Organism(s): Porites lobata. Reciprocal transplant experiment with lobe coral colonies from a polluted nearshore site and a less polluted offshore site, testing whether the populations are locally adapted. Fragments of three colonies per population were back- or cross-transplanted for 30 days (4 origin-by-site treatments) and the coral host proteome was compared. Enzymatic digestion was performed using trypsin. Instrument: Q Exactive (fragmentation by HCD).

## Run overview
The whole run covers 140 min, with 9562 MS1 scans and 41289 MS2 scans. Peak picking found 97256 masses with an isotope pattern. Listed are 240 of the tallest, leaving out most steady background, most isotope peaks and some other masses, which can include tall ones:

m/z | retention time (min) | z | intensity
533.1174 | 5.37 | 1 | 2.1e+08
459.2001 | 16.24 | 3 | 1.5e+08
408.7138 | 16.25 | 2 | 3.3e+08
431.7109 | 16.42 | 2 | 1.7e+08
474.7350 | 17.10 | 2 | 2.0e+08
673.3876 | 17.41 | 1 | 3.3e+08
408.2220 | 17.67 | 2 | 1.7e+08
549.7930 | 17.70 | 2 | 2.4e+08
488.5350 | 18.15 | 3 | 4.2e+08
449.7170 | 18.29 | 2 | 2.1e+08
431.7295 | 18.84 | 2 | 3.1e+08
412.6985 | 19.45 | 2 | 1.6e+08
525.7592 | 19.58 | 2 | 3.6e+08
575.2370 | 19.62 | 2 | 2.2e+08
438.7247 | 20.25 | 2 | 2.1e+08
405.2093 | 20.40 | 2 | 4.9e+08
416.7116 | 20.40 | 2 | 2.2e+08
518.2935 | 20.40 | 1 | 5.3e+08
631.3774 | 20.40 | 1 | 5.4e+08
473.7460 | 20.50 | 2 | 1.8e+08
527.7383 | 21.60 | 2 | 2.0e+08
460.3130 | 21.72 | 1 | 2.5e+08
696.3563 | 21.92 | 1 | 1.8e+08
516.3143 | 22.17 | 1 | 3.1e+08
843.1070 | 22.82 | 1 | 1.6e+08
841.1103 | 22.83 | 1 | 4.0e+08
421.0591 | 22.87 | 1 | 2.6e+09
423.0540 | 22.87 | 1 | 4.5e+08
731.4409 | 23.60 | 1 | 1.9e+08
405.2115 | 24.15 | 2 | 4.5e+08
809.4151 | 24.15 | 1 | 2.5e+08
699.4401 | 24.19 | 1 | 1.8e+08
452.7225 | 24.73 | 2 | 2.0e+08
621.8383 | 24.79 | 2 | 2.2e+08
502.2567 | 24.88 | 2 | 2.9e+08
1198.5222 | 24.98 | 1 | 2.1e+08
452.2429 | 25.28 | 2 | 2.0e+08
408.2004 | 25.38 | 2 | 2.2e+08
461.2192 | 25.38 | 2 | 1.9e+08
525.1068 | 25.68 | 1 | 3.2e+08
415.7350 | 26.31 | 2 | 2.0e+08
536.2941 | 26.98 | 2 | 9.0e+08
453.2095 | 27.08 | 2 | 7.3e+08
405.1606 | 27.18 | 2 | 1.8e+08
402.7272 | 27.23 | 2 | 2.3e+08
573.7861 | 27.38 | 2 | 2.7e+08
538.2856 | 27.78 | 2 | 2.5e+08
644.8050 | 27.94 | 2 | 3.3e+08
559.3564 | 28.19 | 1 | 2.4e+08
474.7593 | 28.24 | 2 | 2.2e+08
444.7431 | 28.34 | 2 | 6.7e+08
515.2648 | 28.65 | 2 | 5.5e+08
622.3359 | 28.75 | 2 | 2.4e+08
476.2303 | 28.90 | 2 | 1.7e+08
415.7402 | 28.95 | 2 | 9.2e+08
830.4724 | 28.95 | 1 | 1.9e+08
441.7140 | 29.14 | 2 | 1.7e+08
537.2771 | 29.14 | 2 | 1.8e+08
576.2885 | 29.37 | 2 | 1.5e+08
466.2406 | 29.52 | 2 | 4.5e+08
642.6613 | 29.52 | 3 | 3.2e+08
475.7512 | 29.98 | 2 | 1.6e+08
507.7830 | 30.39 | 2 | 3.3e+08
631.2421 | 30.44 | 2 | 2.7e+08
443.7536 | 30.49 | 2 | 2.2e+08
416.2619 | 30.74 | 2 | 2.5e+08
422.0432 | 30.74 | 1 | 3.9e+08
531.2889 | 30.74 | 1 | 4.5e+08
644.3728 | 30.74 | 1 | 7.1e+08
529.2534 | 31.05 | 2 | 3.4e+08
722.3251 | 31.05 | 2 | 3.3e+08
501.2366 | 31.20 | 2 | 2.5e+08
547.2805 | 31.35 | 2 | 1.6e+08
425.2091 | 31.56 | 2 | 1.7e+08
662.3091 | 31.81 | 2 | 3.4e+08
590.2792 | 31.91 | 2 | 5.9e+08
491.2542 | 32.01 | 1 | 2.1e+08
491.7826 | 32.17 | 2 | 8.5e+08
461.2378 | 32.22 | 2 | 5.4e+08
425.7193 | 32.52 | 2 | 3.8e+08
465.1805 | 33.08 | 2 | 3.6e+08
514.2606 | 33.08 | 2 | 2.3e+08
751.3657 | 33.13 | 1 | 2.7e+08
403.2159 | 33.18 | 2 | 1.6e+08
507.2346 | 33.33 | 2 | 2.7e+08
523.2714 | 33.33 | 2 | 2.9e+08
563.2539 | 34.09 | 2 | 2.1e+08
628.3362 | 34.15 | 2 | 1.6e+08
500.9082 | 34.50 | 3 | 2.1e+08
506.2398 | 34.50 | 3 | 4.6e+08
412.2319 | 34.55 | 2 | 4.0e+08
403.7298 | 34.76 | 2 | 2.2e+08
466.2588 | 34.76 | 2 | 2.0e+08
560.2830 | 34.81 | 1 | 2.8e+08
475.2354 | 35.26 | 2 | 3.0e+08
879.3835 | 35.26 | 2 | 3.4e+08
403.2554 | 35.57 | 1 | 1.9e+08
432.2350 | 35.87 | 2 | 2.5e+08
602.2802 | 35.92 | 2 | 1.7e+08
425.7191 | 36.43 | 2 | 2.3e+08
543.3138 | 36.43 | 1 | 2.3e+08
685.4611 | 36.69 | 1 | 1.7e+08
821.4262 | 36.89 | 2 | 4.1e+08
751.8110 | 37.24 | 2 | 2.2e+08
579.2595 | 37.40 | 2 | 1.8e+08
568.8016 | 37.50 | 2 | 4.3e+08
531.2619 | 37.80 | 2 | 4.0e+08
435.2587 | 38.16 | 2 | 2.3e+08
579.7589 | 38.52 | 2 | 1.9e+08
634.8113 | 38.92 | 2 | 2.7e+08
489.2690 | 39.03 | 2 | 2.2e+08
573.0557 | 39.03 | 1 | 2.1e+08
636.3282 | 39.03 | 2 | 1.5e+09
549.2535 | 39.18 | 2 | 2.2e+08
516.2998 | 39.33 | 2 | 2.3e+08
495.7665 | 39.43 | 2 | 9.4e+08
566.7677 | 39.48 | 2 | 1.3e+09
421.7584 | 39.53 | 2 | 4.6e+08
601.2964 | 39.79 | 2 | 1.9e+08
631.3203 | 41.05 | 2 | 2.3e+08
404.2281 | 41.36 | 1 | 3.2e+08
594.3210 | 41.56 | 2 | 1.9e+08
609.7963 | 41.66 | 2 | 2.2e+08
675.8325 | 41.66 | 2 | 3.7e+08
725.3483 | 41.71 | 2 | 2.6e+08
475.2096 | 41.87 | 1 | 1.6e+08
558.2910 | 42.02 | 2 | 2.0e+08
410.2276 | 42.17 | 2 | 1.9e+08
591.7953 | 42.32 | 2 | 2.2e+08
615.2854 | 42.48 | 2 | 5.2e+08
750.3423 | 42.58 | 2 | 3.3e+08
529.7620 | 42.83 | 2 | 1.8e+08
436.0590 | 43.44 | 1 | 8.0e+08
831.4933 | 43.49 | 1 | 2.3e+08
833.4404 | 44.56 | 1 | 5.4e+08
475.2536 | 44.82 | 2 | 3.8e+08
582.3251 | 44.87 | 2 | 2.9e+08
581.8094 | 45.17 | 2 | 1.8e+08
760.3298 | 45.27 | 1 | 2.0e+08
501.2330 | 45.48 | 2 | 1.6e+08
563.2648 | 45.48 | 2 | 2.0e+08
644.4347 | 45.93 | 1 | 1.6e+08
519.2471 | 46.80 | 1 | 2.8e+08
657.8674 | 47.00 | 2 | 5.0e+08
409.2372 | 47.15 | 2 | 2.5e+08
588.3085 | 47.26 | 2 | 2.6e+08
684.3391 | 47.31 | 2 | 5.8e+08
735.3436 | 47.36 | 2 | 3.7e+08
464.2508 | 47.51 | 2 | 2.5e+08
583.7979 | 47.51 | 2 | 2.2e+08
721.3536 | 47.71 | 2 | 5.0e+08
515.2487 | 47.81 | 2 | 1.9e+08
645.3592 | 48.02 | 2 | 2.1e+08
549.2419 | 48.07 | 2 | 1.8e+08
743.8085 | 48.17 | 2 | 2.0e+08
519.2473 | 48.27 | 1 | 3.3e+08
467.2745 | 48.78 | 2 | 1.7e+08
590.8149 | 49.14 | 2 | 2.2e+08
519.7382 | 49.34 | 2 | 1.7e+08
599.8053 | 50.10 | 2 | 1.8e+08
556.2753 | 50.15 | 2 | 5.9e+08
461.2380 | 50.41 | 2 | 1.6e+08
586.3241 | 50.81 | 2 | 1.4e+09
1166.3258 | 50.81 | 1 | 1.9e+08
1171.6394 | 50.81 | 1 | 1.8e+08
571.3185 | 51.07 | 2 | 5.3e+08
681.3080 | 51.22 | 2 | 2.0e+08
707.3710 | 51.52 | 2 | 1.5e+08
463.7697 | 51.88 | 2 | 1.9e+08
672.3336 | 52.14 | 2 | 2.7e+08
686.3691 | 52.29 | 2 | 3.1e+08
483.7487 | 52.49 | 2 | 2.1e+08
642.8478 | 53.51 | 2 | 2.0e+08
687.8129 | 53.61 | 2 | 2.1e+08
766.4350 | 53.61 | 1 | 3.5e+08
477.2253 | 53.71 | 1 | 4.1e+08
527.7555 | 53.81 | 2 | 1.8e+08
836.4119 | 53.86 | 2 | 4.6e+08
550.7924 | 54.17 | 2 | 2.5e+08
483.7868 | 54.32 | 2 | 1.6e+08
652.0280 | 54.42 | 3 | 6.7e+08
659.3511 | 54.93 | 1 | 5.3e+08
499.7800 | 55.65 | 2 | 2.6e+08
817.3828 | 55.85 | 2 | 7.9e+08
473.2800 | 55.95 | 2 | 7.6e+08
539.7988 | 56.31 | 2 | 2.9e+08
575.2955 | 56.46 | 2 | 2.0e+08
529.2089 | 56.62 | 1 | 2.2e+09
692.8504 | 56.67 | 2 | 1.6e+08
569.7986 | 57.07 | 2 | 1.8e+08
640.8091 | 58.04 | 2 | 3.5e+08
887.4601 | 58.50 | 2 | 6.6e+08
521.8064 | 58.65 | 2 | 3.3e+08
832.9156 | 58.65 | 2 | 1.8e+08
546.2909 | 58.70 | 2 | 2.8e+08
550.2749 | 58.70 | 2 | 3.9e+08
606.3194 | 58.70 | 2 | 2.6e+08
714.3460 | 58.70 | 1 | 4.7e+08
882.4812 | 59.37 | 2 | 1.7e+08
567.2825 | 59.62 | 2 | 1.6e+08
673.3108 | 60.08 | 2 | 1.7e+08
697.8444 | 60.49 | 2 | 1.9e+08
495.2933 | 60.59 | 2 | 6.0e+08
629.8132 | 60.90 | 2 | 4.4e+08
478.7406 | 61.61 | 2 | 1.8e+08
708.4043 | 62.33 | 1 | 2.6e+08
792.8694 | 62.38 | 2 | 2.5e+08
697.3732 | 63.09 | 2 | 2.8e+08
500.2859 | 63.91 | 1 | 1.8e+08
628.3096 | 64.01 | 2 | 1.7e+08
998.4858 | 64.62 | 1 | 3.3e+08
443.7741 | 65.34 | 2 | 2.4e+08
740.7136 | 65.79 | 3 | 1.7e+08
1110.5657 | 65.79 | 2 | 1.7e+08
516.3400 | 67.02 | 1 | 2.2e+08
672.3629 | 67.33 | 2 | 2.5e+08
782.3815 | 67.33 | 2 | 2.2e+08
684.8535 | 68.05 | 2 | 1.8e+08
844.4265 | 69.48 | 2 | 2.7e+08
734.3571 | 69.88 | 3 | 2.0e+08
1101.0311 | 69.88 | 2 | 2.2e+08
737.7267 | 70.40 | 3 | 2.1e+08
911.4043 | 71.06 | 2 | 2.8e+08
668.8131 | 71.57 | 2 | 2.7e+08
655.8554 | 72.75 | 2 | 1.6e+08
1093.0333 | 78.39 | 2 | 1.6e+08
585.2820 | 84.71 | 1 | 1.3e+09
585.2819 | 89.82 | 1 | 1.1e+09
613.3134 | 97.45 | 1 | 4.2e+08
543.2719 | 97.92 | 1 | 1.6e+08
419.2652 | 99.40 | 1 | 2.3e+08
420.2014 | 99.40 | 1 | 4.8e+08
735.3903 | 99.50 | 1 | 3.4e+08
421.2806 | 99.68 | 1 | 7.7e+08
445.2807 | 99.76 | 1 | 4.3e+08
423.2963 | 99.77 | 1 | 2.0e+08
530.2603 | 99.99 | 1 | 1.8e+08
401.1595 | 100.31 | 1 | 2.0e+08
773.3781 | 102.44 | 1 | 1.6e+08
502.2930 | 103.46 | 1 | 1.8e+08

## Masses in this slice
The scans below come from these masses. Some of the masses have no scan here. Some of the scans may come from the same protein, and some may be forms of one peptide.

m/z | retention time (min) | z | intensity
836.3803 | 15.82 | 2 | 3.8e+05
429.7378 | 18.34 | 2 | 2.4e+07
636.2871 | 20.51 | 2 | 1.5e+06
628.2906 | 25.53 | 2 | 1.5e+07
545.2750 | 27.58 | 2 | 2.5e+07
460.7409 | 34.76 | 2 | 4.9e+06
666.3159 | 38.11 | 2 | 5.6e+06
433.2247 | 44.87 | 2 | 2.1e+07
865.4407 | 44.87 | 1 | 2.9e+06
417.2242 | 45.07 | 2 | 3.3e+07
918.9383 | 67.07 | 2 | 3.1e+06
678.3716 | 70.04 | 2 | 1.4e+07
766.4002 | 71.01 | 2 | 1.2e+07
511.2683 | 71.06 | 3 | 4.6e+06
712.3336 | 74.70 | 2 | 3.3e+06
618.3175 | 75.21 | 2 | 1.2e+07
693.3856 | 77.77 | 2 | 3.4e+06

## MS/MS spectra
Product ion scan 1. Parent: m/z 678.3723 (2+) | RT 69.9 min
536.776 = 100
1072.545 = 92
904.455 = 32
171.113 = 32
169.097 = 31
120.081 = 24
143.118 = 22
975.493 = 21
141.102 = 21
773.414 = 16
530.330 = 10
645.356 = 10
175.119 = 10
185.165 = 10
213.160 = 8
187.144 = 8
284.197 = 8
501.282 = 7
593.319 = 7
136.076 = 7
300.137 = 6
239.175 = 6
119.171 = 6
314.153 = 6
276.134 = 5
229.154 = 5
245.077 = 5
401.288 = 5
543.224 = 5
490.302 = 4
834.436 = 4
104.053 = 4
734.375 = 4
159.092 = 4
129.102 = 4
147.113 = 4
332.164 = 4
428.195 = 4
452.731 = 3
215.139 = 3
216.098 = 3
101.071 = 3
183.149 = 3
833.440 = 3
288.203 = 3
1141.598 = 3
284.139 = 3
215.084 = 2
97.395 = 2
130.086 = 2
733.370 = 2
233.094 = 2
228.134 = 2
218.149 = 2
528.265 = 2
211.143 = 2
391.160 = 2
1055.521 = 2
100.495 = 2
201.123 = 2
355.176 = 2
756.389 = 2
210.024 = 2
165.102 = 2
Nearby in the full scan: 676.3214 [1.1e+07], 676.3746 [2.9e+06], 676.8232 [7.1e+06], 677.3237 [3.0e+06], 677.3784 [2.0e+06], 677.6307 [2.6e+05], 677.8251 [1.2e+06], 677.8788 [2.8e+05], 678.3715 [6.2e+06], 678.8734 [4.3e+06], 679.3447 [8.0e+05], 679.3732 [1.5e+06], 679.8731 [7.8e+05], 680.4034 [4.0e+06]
Peak labels: {"y1 +R": 175.119, "y2 +L": 288.203, "y3 +L": 401.288, "y4 +E": 530.330, "y5 +D": 645.356, "y6 +Q": 773.414, "y7 +M": 904.455, "y7^2": 452.731, "y8 +A": 975.493, "y9 +P": 1072.545, "y9^2": 536.776, "y10^2 +I": 593.319, "b2 +GI": 171.113, "b3 +I": 284.197, "y6-NH3": 756.389, "y9-NH3": 1055.521, "y9-NH3^2": 528.265, "a2": 143.118, "int(PA-CO)": 141.102, "int(PA)": 169.097, "int(IP-CO)": 183.149, "int(IP)": 211.143, "int(DE)": 245.077, "int(PAM)": 300.137, "int(PAMQ)": 428.195, "int(PAMQD)": 543.224, "immonium Q": 101.071, "immonium M": 104.053}
Possible identities:
  GIIPAMQDELLR, 99%

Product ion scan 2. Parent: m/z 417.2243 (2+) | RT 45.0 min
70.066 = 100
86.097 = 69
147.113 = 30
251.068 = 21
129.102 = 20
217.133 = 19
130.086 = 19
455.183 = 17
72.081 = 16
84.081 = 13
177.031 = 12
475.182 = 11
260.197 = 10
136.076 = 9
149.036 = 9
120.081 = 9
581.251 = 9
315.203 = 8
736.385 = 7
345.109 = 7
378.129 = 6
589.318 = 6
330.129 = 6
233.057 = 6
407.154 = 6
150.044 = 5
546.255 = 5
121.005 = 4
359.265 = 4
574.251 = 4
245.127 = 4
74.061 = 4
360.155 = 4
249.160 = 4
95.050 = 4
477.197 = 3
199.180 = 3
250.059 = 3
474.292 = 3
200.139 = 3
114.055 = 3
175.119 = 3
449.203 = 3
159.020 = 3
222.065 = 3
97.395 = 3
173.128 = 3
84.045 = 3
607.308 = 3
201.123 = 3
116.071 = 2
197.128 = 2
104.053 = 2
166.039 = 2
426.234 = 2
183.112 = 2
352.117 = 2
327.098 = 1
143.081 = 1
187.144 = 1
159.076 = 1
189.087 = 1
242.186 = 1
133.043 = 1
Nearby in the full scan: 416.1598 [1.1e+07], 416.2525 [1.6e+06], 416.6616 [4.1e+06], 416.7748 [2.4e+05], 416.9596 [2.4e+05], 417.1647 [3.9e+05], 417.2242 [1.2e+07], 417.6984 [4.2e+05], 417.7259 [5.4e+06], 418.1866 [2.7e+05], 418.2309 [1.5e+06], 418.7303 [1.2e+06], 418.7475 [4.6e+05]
Peak labels: {"y1 +K": 147.113, "y2 +I": 260.197, "y3 +V": 359.265, "y4 +D": 474.292, "y5 +D": 589.318, "y6 +F": 736.385, "b2 +PF": 245.127, "b3 +D": 360.155, "b4 +D": 475.182, "b5 +V": 574.251, "y1-H2O": 129.102, "y1-NH3": 130.086, "y2-H2O": 242.186, "a2": 217.133, "a5": 546.255, "int(DDV)": 330.129, "int(FDD)": 378.129, "int(FDDV)": 477.197, "immonium P": 70.066, "immonium V": 72.081, "immonium K-NH3": 84.081, "immonium L/I": 86.097, "immonium F": 120.081}
Possible identities:
  PFDDVIK, 99%

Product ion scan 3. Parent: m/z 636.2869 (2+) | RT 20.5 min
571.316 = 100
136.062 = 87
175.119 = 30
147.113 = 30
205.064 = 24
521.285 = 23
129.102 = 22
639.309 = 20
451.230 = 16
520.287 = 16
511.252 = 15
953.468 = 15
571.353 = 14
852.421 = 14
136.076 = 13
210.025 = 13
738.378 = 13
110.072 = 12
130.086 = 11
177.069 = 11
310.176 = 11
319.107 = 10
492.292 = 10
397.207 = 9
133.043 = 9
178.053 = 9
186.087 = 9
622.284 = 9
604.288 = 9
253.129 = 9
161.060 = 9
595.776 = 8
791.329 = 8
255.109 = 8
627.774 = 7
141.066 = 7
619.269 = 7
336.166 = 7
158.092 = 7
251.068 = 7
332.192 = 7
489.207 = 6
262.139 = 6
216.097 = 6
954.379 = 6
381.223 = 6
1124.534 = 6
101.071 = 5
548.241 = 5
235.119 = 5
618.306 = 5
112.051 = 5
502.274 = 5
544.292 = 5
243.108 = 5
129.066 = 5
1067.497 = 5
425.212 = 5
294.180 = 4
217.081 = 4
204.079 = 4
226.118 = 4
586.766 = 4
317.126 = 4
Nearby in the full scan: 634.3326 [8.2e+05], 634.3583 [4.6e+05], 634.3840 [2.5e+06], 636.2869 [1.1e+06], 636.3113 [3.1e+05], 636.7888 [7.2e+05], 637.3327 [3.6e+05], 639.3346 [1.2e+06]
Peak labels: {"y1 +K": 147.113, "y2 +Y": 310.176, "y3 +S": 397.207, "y4 +N": 511.252, "y5 +Q": 639.309, "y6 +V": 738.378, "y7 +N": 852.421, "y8 +T": 953.468, "y10 +GN": 1124.534, "b2 +M(ox)G": 205.064, "b3 +N": 319.107, "y1-H2O": 129.102, "y1-NH3": 130.086, "y5-NH3": 622.284, "b2-CH4SO": 141.066, "b3-CH4SO": 255.109, "a2": 177.069, "p-CH4SO^2": 604.288, "p-NH3^2": 627.774, "immonium Q": 101.071, "immonium Y": 136.076}
Possible identities:
  M(ox)GNTNVQNSYK, 99%

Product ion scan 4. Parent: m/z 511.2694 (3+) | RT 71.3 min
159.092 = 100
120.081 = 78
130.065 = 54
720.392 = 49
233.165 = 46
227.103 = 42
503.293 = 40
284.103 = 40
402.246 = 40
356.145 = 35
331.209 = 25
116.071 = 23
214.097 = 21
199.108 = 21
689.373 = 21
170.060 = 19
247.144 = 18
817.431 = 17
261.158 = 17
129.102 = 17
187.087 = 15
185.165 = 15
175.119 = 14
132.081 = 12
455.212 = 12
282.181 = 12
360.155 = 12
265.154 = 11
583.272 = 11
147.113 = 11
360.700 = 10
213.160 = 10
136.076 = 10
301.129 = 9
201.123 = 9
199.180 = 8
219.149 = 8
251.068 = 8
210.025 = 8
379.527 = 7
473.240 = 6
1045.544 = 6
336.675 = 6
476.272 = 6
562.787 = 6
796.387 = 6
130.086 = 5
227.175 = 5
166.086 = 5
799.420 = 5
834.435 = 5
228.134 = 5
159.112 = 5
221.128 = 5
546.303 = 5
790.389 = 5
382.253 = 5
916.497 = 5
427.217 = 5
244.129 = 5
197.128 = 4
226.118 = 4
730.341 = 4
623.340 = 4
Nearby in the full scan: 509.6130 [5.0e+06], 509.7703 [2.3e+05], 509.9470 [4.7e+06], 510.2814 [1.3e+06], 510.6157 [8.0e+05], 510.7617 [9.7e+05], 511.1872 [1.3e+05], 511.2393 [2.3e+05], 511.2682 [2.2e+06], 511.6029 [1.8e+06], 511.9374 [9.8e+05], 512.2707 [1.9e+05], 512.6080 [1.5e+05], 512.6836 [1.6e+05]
Peak labels: {"y1 +R": 175.119, "y3 +GV": 331.209, "y4 +A": 402.246, "y5 +T": 503.293, "y6 +W": 689.373, "y8 +GA": 817.431, "y9 +V": 916.497, "y10 +E": 1045.544, "b2 +FL": 261.158, "y6-NH3^2": 336.675, "y8-H2O": 799.420, "a2": 233.165, "int(VGA)": 228.134, "int(PEE)": 356.145, "int(PEEV)": 455.212, "int(PEEVGA)": 583.272, "immonium F": 120.081, "immonium W": 159.092}
Possible identities:
  FLPEEVGAWTAGVR, 99%

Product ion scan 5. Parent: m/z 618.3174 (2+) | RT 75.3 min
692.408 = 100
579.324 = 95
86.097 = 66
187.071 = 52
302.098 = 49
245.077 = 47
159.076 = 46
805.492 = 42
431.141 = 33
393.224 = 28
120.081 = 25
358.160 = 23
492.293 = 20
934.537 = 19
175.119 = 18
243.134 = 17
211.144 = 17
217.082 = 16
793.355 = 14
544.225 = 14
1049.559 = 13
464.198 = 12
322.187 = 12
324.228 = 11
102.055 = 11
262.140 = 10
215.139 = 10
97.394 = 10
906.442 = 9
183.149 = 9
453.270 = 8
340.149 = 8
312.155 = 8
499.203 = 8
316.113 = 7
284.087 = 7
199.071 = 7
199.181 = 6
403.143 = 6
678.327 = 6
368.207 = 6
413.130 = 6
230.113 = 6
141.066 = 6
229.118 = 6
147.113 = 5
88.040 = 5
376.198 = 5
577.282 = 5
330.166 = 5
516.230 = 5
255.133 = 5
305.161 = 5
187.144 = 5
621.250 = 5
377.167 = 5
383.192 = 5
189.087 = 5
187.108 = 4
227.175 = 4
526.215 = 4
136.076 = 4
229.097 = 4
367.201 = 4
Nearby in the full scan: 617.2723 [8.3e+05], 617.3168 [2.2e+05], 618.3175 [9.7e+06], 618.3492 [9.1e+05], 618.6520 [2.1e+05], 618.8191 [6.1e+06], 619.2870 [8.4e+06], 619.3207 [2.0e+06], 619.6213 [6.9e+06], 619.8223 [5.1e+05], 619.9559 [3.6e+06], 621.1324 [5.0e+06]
Peak labels: {"y1 +R": 175.119, "y2 +F": 322.187, "y3 +A": 393.224, "y4 +V": 492.293, "y5 +S": 579.324, "y6 +L": 692.408, "y7 +L": 805.492, "y8 +E": 934.537, "y9 +D": 1049.559, "b2 +DA": 187.071, "b3 +D": 302.098, "b4 +E": 431.141, "b5 +L": 544.225, "y2-NH3": 305.161, "y3-NH3": 376.198, "b3-H2O": 284.087, "b4-H2O": 413.130, "b5-H2O": 526.215, "a1": 88.040, "a2": 159.076, "a4": 403.143, "a5": 516.230, "int(SV)": 187.108, "int(LL-CO)": 199.181, "int(EL-CO)": 215.139, "int(DE-CO)": 217.082, "int(LL)": 227.175, "int(EL)": 243.134, "int(DE)": 245.077, "int(ADE)": 316.113, "int(DEL-H2O)": 340.149, "int(DEL)": 358.160, "immonium L/I": 86.097, "immonium E": 102.055, "immonium F": 120.081}
Possible identities:
  DADELLSVAFR, 99%
Probable second peptide in the scan: EAFDSAISELDTLSDDK, charge 3, m/z 619.29; its peaks: y1 147.113, y2 262.140, y3 377.167, y4 464.198, y5 577.282, b6 621.250, y6 678.327, y7 793.355, y8 906.442

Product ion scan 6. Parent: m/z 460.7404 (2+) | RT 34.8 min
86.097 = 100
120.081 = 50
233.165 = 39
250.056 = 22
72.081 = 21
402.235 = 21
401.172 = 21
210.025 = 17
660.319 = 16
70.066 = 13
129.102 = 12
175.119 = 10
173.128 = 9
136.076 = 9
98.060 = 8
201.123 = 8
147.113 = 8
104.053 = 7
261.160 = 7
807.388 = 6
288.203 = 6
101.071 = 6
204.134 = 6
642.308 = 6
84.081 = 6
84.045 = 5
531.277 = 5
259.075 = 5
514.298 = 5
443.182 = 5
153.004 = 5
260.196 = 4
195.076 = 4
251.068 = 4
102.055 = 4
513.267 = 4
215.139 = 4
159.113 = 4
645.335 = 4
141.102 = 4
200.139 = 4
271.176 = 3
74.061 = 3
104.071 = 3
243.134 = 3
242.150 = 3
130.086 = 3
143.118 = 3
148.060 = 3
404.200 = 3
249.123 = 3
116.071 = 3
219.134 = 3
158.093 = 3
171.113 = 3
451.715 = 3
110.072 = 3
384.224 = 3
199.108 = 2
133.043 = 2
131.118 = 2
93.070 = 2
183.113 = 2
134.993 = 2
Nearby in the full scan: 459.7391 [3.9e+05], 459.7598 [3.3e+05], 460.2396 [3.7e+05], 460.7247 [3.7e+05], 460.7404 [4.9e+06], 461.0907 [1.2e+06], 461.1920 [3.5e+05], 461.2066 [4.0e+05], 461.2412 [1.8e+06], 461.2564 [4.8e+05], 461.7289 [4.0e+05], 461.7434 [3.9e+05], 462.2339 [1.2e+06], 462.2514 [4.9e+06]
Peak labels: {"y1 +K": 147.113, "y2 +G": 204.134, "y4 +PT": 402.235, "y5 +E": 531.277, "y6 +E": 660.319, "y7 +F": 807.388, "y7^2": 404.200, "b2 +LF": 261.160, "y1-H2O": 129.102, "y1-NH3": 130.086, "y4-H2O": 384.224, "y5-H2O": 513.267, "y6-H2O": 642.308, "a2": 233.165, "int(PT-CO)": 171.113, "int(PT)": 199.108, "immonium P": 70.066, "immonium T": 74.061, "immonium E-H2O": 84.045, "immonium K-NH3": 84.081, "immonium L/I": 86.097, "immonium E": 102.055, "immonium F": 120.081}
Possible identities:
  LFEEPTGK, 99%

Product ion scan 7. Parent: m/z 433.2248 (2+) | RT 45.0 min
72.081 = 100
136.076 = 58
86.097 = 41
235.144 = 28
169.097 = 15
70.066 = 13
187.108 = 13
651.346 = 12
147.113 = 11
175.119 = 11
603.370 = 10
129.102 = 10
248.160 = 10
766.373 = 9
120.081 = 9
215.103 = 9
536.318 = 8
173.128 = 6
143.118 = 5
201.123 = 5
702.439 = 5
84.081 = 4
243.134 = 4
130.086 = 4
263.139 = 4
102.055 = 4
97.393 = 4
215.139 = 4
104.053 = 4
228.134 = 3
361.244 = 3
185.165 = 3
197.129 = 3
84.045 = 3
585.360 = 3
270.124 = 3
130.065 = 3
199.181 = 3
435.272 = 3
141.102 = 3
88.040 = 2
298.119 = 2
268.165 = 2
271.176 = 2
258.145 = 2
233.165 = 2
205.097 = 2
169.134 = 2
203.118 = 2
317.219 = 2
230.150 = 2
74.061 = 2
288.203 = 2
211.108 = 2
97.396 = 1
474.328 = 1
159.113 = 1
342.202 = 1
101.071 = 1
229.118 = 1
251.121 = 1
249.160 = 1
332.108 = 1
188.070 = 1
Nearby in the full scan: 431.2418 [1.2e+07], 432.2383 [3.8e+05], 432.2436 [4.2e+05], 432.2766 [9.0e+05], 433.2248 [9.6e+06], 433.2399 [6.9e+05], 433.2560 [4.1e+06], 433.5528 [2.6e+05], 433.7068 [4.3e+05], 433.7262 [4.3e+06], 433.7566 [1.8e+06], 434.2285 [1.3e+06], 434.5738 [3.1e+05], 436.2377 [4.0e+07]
Peak labels: {"y1 +R": 175.119, "y2 +L": 288.203, "y3 +F": 435.272, "y4 +T": 536.318, "y5 +D": 651.346, "y6 +D": 766.373, "b2 +VD": 215.103, "y2-NH3": 271.176, "a2": 187.108, "int(DDT)": 332.108, "immonium V": 72.081, "immonium T": 74.061, "immonium L/I": 86.097, "immonium D": 88.040, "immonium F": 120.081}
Possible identities:
  VDDTFLR, 99%

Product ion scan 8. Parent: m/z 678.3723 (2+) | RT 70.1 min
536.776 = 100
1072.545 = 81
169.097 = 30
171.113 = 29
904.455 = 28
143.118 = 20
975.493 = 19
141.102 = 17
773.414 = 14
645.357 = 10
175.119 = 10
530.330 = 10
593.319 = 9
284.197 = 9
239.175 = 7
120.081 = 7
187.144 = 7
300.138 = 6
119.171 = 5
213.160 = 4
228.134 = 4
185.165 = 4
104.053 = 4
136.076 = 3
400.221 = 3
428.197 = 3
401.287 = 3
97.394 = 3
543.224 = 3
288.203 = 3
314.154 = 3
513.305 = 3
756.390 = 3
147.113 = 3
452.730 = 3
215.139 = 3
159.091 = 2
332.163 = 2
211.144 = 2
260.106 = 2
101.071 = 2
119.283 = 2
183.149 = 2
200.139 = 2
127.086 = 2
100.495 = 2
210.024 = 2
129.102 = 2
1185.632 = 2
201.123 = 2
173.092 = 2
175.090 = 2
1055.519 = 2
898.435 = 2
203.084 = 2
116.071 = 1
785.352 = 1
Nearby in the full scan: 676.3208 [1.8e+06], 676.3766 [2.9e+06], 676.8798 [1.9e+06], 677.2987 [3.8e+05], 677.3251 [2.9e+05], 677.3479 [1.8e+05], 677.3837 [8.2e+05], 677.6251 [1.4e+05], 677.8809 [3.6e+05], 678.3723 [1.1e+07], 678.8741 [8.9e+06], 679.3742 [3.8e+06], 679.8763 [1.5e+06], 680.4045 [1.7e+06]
The same precursor as scan 1 and at about the same time. Shared peaks include that scan's y5, y6, y7, y7^2, y8, y9, y9^2 and y10^2.
Peak labels: {"y1 +R": 175.119, "y2 +L": 288.203, "y3 +L": 401.287, "y4 +E": 530.330, "y5 +D": 645.357, "y6 +Q": 773.414, "y7 +M": 904.455, "y7^2": 452.730, "y8 +A": 975.493, "y9 +P": 1072.545, "y9^2": 536.776, "y10 +I": 1185.632, "y10^2": 593.319, "b2 +GI": 171.113, "b3 +I": 284.197, "y4-NH3": 513.305, "y6-NH3": 756.390, "y9-NH3": 1055.519, "a2": 143.118, "int(PA-CO)": 141.102, "int(PA)": 169.097, "int(AM-CO)": 175.090, "int(IP-CO)": 183.149, "int(AM)": 203.084, "int(IP)": 211.144, "int(MQ)": 260.106, "int(PAM)": 300.138, "int(PAMQ)": 428.197, "int(PAMQD)": 543.224, "immonium Q": 101.071, "immonium M": 104.053}
Possible identities:
  GIIPAMQDELLR, 99%

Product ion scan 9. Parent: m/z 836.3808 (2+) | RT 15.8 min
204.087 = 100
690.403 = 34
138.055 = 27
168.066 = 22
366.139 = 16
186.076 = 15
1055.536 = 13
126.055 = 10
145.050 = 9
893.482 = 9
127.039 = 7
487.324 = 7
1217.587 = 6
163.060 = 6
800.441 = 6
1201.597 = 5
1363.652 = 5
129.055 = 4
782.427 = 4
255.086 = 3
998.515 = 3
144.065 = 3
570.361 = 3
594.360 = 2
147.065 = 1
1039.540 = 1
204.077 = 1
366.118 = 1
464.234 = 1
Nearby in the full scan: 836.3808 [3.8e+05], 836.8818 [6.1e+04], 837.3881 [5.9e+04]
Peak labels: -
Possible identities: no reliable match

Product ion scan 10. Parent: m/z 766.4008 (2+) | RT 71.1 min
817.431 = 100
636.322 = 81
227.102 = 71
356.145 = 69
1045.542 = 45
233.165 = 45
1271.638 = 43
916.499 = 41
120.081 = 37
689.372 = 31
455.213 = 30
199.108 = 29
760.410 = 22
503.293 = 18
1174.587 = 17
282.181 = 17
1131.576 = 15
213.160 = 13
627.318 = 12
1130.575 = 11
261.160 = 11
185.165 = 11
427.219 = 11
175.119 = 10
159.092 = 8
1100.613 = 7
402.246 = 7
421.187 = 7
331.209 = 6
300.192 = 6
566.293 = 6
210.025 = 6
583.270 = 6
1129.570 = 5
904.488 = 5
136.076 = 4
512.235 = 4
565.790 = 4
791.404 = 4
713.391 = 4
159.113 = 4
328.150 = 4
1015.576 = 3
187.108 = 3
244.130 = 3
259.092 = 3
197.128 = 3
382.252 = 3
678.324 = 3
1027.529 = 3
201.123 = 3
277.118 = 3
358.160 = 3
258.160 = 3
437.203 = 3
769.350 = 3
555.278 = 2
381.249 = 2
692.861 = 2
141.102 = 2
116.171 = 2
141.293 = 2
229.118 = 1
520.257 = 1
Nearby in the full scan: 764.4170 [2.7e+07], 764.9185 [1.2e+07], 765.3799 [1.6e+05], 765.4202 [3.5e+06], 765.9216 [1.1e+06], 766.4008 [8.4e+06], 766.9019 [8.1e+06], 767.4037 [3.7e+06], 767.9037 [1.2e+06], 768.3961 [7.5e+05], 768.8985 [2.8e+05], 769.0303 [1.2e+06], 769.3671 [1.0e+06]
Same neutral mass as scan 4, at another charge and at about the same time. Recurring here: scan 4's y1, y3, y4, y5, y6, y8, y9 and y10.
Peak labels: {"y1 +R": 175.119, "y3 +GV": 331.209, "y4 +A": 402.246, "y5 +T": 503.293, "y6 +W": 689.372, "y7 +A": 760.410, "y8 +G": 817.431, "y9 +V": 916.499, "y10 +E": 1045.542, "y11 +E": 1174.587, "y12 +P": 1271.638, "y12^2": 636.322, "y13^2 +L": 692.861, "b2 +FL": 261.160, "y10-H2O": 1027.529, "y12-H2O^2": 627.318, "a2": 233.165, "int(PE-CO)": 199.108, "int(EV-CO)": 201.123, "int(PE)": 227.102, "int(EV)": 229.118, "int(EE)": 259.092, "int(PEE)": 356.145, "int(EEV)": 358.160, "int(PEEV)": 455.213, "int(PEEVG)": 512.235, "int(PEEVGA)": 583.270, "immonium F": 120.081, "immonium W": 159.092}
Possible identities:
  FLPEEVGAWTAGVR, 99%

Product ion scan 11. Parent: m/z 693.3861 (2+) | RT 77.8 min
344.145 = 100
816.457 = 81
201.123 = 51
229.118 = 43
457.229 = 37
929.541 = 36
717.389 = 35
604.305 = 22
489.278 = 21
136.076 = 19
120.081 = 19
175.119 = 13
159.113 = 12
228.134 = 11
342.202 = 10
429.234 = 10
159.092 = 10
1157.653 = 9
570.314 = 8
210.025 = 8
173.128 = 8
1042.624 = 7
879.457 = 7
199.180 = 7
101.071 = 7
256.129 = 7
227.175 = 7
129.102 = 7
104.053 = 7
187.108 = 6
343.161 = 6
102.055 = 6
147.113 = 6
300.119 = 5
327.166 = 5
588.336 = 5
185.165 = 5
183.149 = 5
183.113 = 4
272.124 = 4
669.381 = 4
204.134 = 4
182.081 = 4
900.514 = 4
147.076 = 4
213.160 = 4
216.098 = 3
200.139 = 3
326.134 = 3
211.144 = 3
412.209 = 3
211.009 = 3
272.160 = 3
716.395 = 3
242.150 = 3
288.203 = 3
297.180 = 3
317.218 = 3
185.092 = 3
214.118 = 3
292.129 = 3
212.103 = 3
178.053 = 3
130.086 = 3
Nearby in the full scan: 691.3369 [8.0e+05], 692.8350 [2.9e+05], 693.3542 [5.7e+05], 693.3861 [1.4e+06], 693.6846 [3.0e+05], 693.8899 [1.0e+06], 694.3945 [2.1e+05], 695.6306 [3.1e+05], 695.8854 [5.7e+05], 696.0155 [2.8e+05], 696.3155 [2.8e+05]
Peak labels: {"y1 +R": 175.119, "y2 +I": 288.203, "y4 +NS": 489.278, "y5 +D": 604.305, "y6 +L": 717.389, "y7 +V": 816.457, "y8 +I": 929.541, "y9 +L": 1042.624, "y10 +D": 1157.653, "b2 +DL": 229.118, "b3 +D": 344.145, "b4 +L": 457.229, "b5 +I": 570.314, "b6 +V": 669.381, "b3-H2O": 326.134, "a2": 201.123, "a4": 429.234, "int(IV-CO)": 185.165, "int(LI-CO)": 199.180, "int(IV)": 213.160, "int(LI)": 227.175, "int(LDL)": 342.202, "int(LDN)": 343.161}
Possible identities:
  DLDLIVLDNSIR, 99%

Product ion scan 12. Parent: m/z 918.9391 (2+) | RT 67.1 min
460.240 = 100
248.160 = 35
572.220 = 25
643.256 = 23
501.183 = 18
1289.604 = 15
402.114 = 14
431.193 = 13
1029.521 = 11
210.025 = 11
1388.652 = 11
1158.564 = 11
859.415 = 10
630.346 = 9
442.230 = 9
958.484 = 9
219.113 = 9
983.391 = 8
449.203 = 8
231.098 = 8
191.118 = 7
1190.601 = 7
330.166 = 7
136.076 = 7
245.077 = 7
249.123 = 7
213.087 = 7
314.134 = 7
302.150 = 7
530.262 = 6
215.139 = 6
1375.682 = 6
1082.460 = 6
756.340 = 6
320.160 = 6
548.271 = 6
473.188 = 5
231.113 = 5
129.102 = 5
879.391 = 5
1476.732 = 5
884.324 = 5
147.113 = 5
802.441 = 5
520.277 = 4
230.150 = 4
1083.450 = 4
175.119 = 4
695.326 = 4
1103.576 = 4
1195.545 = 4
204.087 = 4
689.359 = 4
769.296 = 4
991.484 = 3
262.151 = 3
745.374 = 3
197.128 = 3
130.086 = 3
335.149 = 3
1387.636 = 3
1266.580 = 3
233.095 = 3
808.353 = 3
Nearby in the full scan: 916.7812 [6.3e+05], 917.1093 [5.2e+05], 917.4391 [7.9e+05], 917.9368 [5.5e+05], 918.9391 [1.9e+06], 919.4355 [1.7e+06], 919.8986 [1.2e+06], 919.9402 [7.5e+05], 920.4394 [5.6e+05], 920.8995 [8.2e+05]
Peak labels: {"y1 +K": 147.113, "y2 +T": 248.160, "y4 +PD": 460.240, "y6 +GI": 630.346, "y7 +D": 745.374, "y8 +N": 859.415, "y9 +V": 958.484, "y10 +A": 1029.521, "y11 +E": 1158.564, "y12 +M": 1289.604, "b2 +AF": 219.113, "b3 +T": 320.160, "b4 +E": 449.203, "b5 +V": 548.271, "b7 +ME": 808.353, "b8 +A": 879.391, "y1-H2O": 129.102, "y1-NH3": 130.086, "y2-H2O": 230.150, "y4-H2O": 442.230, "b3-H2O": 302.150, "b4-H2O": 431.193, "b5-H2O": 530.262, "a2": 191.118, "a5": 520.277, "int(PD)": 213.087, "int(TE)": 231.098, "int(FT-H2O)": 231.113, "int(FT)": 249.123, "int(PDT)": 314.134, "int(TEV)": 330.166}
Possible identities:
  AFTEVMEAVNDGIPDTK, 99%

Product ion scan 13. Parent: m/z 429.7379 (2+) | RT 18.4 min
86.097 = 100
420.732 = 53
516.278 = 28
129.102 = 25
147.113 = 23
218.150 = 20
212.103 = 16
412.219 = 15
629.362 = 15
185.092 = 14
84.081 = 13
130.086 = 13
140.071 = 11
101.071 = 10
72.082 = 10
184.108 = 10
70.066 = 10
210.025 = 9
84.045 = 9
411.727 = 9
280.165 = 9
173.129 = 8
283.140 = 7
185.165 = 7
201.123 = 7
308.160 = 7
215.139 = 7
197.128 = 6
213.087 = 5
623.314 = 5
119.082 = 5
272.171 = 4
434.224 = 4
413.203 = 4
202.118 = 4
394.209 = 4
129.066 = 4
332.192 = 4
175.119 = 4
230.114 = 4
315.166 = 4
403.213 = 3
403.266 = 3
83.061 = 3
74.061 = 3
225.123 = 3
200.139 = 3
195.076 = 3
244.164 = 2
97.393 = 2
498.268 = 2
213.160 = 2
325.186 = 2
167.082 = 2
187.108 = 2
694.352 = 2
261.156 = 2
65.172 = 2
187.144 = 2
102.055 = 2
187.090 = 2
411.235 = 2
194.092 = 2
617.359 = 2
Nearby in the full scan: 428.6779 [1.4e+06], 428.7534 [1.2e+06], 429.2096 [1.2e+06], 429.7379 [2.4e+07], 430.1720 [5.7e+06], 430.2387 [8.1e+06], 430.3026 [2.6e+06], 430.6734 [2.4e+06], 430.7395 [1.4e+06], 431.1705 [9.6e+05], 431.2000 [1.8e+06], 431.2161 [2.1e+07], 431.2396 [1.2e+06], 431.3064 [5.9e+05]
Peak labels: {"y1 +K": 147.113, "y2 +A": 218.150, "y3 +N": 332.192, "y5 +SP": 516.278, "y6 +L": 629.362, "b2 +QT": 230.114, "y1-H2O": 129.102, "y1-NH3": 130.086, "y2-H2O": 200.139, "y2-NH3": 201.123, "y3-NH3": 315.166, "y4-H2O": 411.235, "y5-H2O": 498.268, "b2-H2O": 212.103, "b2-NH3": 213.087, "b3-H2O": 325.186, "b4-H2O": 412.219, "b4-NH3": 413.203, "b6-H2O": 623.314, "b7-H2O": 694.352, "a1": 101.071, "a2": 202.118, "p-H2O^2": 420.732, "int(SP-H2O)": 167.082, "int(SP)": 185.092, "int(TL-CO)": 187.144, "int(TL-H2O)": 197.128, "int(TL)": 215.139, "int(PNA)": 283.140, "immonium P": 70.066, "immonium T": 74.061, "immonium Q-NH3": 84.045, "immonium K-NH3": 84.081, "immonium L/I": 86.097}
Possible identities:
  QTLSPNAK, 85%

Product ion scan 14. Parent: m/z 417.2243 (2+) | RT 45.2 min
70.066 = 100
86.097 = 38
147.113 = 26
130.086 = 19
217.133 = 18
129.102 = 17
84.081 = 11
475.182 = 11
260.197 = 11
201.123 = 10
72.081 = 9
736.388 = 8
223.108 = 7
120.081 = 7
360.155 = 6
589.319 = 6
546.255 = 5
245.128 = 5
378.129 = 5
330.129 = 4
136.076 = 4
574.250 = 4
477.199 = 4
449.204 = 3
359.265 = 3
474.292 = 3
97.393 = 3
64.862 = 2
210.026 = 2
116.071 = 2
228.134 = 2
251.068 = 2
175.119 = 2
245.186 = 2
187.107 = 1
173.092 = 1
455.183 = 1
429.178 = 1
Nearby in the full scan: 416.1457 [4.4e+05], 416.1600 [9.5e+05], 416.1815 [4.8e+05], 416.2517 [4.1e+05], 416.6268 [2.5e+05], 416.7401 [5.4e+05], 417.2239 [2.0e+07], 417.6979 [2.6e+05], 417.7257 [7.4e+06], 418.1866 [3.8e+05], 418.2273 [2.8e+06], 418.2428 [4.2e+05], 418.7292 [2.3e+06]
The same precursor as scan 2 and at about the same time. Recurring here: that scan's b4, b5, y1, y2, y3, y4, y5 and y6.
Peak labels: {"y1 +K": 147.113, "y2 +I": 260.197, "y3 +V": 359.265, "y4 +D": 474.292, "y5 +D": 589.319, "y6 +F": 736.388, "b2 +PF": 245.128, "b3 +D": 360.155, "b4 +D": 475.182, "b5 +V": 574.250, "y1-H2O": 129.102, "y1-NH3": 130.086, "a2": 217.133, "a5": 546.255, "int(DDV)": 330.129, "int(FDD)": 378.129, "int(FDDV)": 477.199, "immonium P": 70.066, "immonium V": 72.081, "immonium K-NH3": 84.081, "immonium L/I": 86.097, "immonium F": 120.081}
Possible identities:
  PFDDVIK, 99%

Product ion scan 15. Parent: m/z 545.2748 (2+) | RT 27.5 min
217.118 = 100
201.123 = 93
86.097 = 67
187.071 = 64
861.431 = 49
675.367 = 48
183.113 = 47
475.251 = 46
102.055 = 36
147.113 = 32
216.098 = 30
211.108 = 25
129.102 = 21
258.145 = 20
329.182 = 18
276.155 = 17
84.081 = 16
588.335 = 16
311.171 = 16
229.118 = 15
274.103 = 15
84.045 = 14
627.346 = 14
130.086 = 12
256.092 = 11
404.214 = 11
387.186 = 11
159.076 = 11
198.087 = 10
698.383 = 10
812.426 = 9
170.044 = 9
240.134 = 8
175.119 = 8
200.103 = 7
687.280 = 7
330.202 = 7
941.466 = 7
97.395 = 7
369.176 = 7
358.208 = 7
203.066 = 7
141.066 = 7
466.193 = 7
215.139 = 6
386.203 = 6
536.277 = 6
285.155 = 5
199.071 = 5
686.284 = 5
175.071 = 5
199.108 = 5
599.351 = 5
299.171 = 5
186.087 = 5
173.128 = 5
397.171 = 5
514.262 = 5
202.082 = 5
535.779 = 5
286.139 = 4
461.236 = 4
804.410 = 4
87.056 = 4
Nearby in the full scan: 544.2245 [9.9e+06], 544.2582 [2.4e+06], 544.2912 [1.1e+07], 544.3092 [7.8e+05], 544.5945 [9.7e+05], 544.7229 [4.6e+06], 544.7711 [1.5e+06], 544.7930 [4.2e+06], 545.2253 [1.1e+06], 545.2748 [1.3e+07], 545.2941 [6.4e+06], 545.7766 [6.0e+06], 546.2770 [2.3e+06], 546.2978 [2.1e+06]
Peak labels: {"y1 +K": 147.113, "y2 +E": 276.155, "y3 +Q": 404.214, "y4 +A": 475.251, "y5 +I": 588.335, "y6 +S": 675.367, "y7 +E": 804.410, "y8 +G": 861.431, "b2 +EV": 229.118, "b3 +G": 286.139, "y1-H2O": 129.102, "y1-NH3": 130.086, "y3-H2O": 386.203, "y3-NH3": 387.186, "y6-H2O^2": 329.182, "b2-H2O": 211.108, "b4-H2O": 397.171, "a1": 102.055, "a2": 201.123, "a3": 258.145, "int(GE-CO)": 159.076, "int(GE)": 187.071, "int(AQ)": 200.103, "int(GES-H2O)": 256.092, "int(GES)": 274.103, "immonium E-H2O": 84.045, "immonium K-NH3": 84.081, "immonium L/I": 86.097}
Possible identities:
  EVGESIAQEK, 99%

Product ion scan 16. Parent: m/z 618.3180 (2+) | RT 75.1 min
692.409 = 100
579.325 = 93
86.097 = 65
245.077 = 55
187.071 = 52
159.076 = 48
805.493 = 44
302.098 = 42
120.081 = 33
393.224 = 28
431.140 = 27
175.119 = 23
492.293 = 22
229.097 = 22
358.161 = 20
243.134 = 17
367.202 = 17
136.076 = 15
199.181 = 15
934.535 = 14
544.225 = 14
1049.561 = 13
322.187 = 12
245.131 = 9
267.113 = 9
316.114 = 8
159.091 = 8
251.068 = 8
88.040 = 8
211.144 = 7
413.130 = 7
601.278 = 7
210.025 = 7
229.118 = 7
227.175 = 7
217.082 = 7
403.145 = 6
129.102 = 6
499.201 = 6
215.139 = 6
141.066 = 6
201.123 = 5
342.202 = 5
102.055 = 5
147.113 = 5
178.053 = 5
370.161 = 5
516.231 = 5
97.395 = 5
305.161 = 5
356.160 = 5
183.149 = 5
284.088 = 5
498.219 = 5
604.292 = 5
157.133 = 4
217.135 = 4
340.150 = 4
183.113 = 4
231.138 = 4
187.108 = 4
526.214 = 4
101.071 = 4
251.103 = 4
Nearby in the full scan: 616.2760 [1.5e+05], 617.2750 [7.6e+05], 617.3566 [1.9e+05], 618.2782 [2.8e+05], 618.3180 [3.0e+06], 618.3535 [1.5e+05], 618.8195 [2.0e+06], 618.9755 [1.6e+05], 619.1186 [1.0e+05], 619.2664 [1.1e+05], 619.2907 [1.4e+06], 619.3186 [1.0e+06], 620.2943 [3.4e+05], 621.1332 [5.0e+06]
Same precursor as scan 5 and at about the same time. Recurring here: that scan's y2, y3, y4, y5, y6, y7, y8 and y9.
Peak labels: {"y1 +R": 175.119, "y2 +F": 322.187, "y3 +A": 393.224, "y4 +V": 492.293, "y5 +S": 579.325, "y6 +L": 692.409, "y7 +L": 805.493, "y8 +E": 934.535, "y9 +D": 1049.561, "b2 +DA": 187.071, "b3 +D": 302.098, "b4 +E": 431.140, "b5 +L": 544.225, "y2-NH3": 305.161, "b3-H2O": 284.088, "b4-H2O": 413.130, "b5-H2O": 526.214, "a1": 88.040, "a2": 159.076, "a4": 403.145, "a5": 516.231, "int(LS-H2O)": 183.113, "int(SV)": 187.108, "int(LL-CO)": 199.181, "int(LS)": 201.123, "int(EL-CO)": 215.139, "int(DE-CO)": 217.082, "int(LL)": 227.175, "int(EL)": 243.134, "int(DE)": 245.077, "int(ADE)": 316.114, "int(DEL-H2O)": 340.150, "int(DEL)": 358.161, "immonium L/I": 86.097, "immonium E": 102.055, "immonium F": 120.081}
Possible identities:
  DADELLSVAFR, 99%

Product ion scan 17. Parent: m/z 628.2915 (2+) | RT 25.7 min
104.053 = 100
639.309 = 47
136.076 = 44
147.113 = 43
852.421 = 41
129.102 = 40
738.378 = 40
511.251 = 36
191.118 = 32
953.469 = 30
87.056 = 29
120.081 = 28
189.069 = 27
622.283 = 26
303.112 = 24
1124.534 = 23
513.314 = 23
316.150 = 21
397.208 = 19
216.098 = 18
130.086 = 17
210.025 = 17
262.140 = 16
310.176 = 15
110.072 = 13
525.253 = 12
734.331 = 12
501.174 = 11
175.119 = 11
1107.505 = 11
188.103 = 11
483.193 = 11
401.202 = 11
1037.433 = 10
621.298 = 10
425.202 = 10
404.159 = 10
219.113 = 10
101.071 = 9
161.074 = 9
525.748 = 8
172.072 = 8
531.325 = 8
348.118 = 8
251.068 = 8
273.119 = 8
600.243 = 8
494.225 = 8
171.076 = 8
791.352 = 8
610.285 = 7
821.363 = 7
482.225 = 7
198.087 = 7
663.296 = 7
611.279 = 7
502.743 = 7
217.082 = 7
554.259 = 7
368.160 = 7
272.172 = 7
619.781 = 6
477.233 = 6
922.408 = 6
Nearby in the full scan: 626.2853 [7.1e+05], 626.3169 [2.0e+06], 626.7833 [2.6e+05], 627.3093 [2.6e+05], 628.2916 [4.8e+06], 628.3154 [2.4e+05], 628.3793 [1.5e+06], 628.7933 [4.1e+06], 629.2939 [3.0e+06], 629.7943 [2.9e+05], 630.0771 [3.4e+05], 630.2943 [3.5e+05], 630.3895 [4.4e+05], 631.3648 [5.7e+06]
Compared with scan 3, this peptide measures about 15.99 Da lighter. Shared peaks include that scan's y2, y3, y4, y5, y6, y7, y8 and y10. Shifted by that mass: scan 3's b2 to 189.069, b3 to 303.112.
Peak labels: {"y1 +K": 147.113, "y2 +Y": 310.176, "y3 +S": 397.208, "y4 +N": 511.251, "y5 +Q": 639.309, "y6 +V": 738.378, "y7 +N": 852.421, "y8 +T": 953.469, "y8^2": 477.233, "y10 +GN": 1124.534, "b2 +MG": 189.069, "b3 +N": 303.112, "b4 +T": 404.159, "y1-H2O": 129.102, "y1-NH3": 130.086, "y4-NH3": 494.225, "y5-H2O": 621.298, "y5-NH3": 622.283, "y9-H2O^2": 525.253, "y9-NH3^2": 525.748, "y10-NH3": 1107.505, "y10-NH3^2": 554.259, "b5-NH3": 501.174, "b6-NH3": 600.243, "a2": 161.074, "p-NH3^2": 619.781, "int(GN)": 172.072, "int(NT-CO)": 188.103, "int(NT-H2O)": 198.087, "int(NT)": 216.098, "int(GNT)": 273.119, "immonium N": 87.056, "immonium Q": 101.071, "immonium M": 104.053, "immonium Y": 136.076}
Possible identities:
  MGNTNVQNSYK, 99%

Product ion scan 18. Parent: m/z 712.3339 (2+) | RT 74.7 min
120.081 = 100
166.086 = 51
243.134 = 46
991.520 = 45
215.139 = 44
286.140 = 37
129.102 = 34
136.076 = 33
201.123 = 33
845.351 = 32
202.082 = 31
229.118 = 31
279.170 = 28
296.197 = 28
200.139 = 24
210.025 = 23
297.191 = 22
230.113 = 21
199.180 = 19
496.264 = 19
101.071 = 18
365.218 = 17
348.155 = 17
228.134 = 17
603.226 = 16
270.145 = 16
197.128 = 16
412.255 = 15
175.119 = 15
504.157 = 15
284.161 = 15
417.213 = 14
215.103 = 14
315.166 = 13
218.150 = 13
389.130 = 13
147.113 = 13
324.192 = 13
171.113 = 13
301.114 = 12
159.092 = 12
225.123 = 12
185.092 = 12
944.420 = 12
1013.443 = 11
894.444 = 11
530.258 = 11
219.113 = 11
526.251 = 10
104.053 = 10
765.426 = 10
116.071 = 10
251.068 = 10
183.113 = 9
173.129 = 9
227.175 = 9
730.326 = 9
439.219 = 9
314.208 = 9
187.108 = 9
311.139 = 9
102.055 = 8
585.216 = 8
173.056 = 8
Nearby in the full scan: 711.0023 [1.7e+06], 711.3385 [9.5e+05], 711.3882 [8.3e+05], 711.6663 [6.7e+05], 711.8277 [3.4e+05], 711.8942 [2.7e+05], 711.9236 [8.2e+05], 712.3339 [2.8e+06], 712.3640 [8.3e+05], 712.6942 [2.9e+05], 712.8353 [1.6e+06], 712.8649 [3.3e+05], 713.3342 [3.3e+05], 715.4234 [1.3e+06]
Peak labels: {"y1 +F": 166.086, "y2 +L": 279.170, "b2 +EL": 243.134, "b7": 730.326, "b8 +D": 845.351, "b9 +V": 944.420, "b2-H2O": 225.123, "b3-H2O": 324.192, "b4-H2O": 439.219, "b5-H2O": 526.251, "b10-H2O": 1013.443, "a1": 102.055, "a2": 215.139, "a3": 314.208, "int(SNL)": 315.166, "int(DSGE)": 389.130, "immonium F": 120.081}
Possible identities:
  ELVDSGEDVSNLF, 99%

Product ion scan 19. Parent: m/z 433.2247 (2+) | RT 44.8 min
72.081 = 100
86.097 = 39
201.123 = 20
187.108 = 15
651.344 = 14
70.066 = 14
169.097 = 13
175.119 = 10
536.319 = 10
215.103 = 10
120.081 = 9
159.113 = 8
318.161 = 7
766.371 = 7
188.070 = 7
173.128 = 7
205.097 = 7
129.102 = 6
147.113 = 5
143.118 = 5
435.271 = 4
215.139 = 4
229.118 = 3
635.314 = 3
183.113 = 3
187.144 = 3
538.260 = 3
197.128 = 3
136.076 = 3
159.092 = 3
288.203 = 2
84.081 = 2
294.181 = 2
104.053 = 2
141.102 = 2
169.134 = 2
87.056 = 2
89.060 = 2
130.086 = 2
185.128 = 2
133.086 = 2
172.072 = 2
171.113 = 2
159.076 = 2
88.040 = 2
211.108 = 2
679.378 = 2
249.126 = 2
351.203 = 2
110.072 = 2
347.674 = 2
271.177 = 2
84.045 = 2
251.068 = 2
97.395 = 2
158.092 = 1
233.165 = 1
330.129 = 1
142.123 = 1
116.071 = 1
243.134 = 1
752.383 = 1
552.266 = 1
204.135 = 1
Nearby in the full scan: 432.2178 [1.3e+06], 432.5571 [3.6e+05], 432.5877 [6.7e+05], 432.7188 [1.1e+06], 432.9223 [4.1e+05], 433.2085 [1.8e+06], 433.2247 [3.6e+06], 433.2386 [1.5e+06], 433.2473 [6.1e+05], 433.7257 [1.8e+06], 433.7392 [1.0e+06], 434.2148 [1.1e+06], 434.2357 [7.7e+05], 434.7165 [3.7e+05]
Same precursor as scan 7 and at about the same time. Shared peaks include scan 7's b2, y1, y2, y3, y4, y5 and y6.
Peak labels: {"y1 +R": 175.119, "y2 +L": 288.203, "y3 +F": 435.271, "y4 +T": 536.319, "y5 +D": 651.344, "y6 +D": 766.371, "b2 +VD": 215.103, "b3 +D": 330.129, "y1-NH3": 158.092, "y2-NH3": 271.177, "a2": 187.108, "immonium V": 72.081, "immonium L/I": 86.097, "immonium D": 88.040, "immonium F": 120.081}
Possible identities:
  VDDTFLR, 99%

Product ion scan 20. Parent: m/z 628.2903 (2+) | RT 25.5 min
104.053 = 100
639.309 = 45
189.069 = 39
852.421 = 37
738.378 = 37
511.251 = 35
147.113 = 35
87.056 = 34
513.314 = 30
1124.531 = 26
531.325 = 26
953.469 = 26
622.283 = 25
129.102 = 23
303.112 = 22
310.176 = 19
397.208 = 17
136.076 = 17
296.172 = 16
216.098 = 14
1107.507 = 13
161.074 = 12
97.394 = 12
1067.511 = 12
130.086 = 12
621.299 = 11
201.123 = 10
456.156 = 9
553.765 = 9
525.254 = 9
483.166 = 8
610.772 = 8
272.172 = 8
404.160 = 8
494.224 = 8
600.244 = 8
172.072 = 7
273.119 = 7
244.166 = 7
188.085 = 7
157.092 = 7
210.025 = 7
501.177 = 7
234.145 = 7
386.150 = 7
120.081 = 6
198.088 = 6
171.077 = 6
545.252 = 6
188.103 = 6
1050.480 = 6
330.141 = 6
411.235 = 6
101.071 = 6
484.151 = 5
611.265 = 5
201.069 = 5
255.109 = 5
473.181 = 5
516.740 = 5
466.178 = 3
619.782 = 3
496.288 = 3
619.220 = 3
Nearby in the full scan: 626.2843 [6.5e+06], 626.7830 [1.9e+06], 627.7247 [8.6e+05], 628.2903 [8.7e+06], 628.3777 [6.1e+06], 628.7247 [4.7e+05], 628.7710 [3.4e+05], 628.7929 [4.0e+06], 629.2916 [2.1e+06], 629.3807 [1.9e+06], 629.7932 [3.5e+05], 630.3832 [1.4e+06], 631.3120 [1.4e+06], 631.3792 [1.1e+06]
Same precursor as scan 17 and at about the same time. Recurring here: scan 17's y2, y3, y4, y5, y6, y7, y8 and y10.
Peak labels: {"y1 +K": 147.113, "y2 +Y": 310.176, "y3 +S": 397.208, "y4 +N": 511.251, "y5 +Q": 639.309, "y6 +V": 738.378, "y7 +N": 852.421, "y8 +T": 953.469, "y9 +N": 1067.511, "y10 +G": 1124.531, "b2 +MG": 189.069, "b3 +N": 303.112, "b4 +T": 404.160, "y1-H2O": 129.102, "y1-NH3": 130.086, "y4-NH3": 494.224, "y5-H2O": 621.299, "y5-NH3": 622.283, "y9-NH3": 1050.480, "y9-H2O^2": 525.254, "y10-NH3": 1107.507, "y10-H2O^2": 553.765, "b4-H2O": 386.150, "b5-NH3": 501.177, "b6-NH3": 600.244, "a2": 161.074, "p-NH3^2": 619.782, "int(GN)": 172.072, "int(NT-CO)": 188.103, "int(NT-H2O)": 198.088, "int(NT)": 216.098, "int(GNT-H2O)": 255.109, "int(GNT)": 273.119, "int(NTN)": 330.141, "immonium N": 87.056, "immonium Q": 101.071, "immonium M": 104.053, "immonium Y": 136.076}
Possible identities:
  MGNTNVQNSYK, 99%

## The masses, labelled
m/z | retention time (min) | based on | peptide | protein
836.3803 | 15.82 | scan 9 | unassigned | -
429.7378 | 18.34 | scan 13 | QTLSPNAK | EF-hand domain-containing protein (A0ABN8P1D0)
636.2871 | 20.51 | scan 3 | M(ox)GNTNVQNSYK | EF-hand domain-containing protein (A0ABN8P1D0)
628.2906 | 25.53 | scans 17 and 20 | MGNTNVQNSYK | EF-hand domain-containing protein (A0ABN8P1D0)
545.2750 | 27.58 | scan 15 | EVGESIAQEK | EF-hand domain-containing protein (A0ABN8P1D0)
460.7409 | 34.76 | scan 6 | LFEEPTGK | EF-hand domain-containing protein (A0ABN8P1D0)
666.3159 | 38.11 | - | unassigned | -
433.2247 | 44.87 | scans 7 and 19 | VDDTFLR | EF-hand domain-containing protein (A0ABN8P1D0)
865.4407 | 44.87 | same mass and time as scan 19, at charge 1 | VDDTFLR | EF-hand domain-containing protein (A0ABN8P1D0)
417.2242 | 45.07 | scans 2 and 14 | PFDDVIK | EF-hand domain-containing protein (A0ABN8P1D0)
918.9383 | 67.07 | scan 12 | AFTEVMEAVNDGIPDTK | EF-hand domain-containing protein (A0ABN8P1D0)
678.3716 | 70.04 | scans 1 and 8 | GIIPAMQDELLR | EF-hand domain-containing protein (A0ABN8P1D0)
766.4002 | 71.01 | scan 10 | FLPEEVGAWTAGVR | EF-hand domain-containing protein (A0ABN8P1D0)
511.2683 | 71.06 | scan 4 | FLPEEVGAWTAGVR | EF-hand domain-containing protein (A0ABN8P1D0)
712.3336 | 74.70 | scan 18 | ELVDSGEDVSNLF | EF-hand domain-containing protein (A0ABN8P1D0)
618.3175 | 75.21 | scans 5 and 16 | DADELLSVAFR | EF-hand domain-containing protein (A0ABN8P1D0)
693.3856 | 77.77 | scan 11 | DLDLIVLDNSIR | EF-hand domain-containing protein (A0ABN8P1D0)

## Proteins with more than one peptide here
- Scans 1, 2, 3, 4, 5, 6, 7, 8, 10, 11, 12, 13, 14, 15, 16, 17, 18, 19 and 20: 12 peptides of EF-hand domain-containing protein (PLOB_00033679, A0ABN8P1D0). These scans cover residues 2-18, 26-37, 78-114, 165-172, 211-232, 296-306, 537-547 and 549-560 of its 570 residues.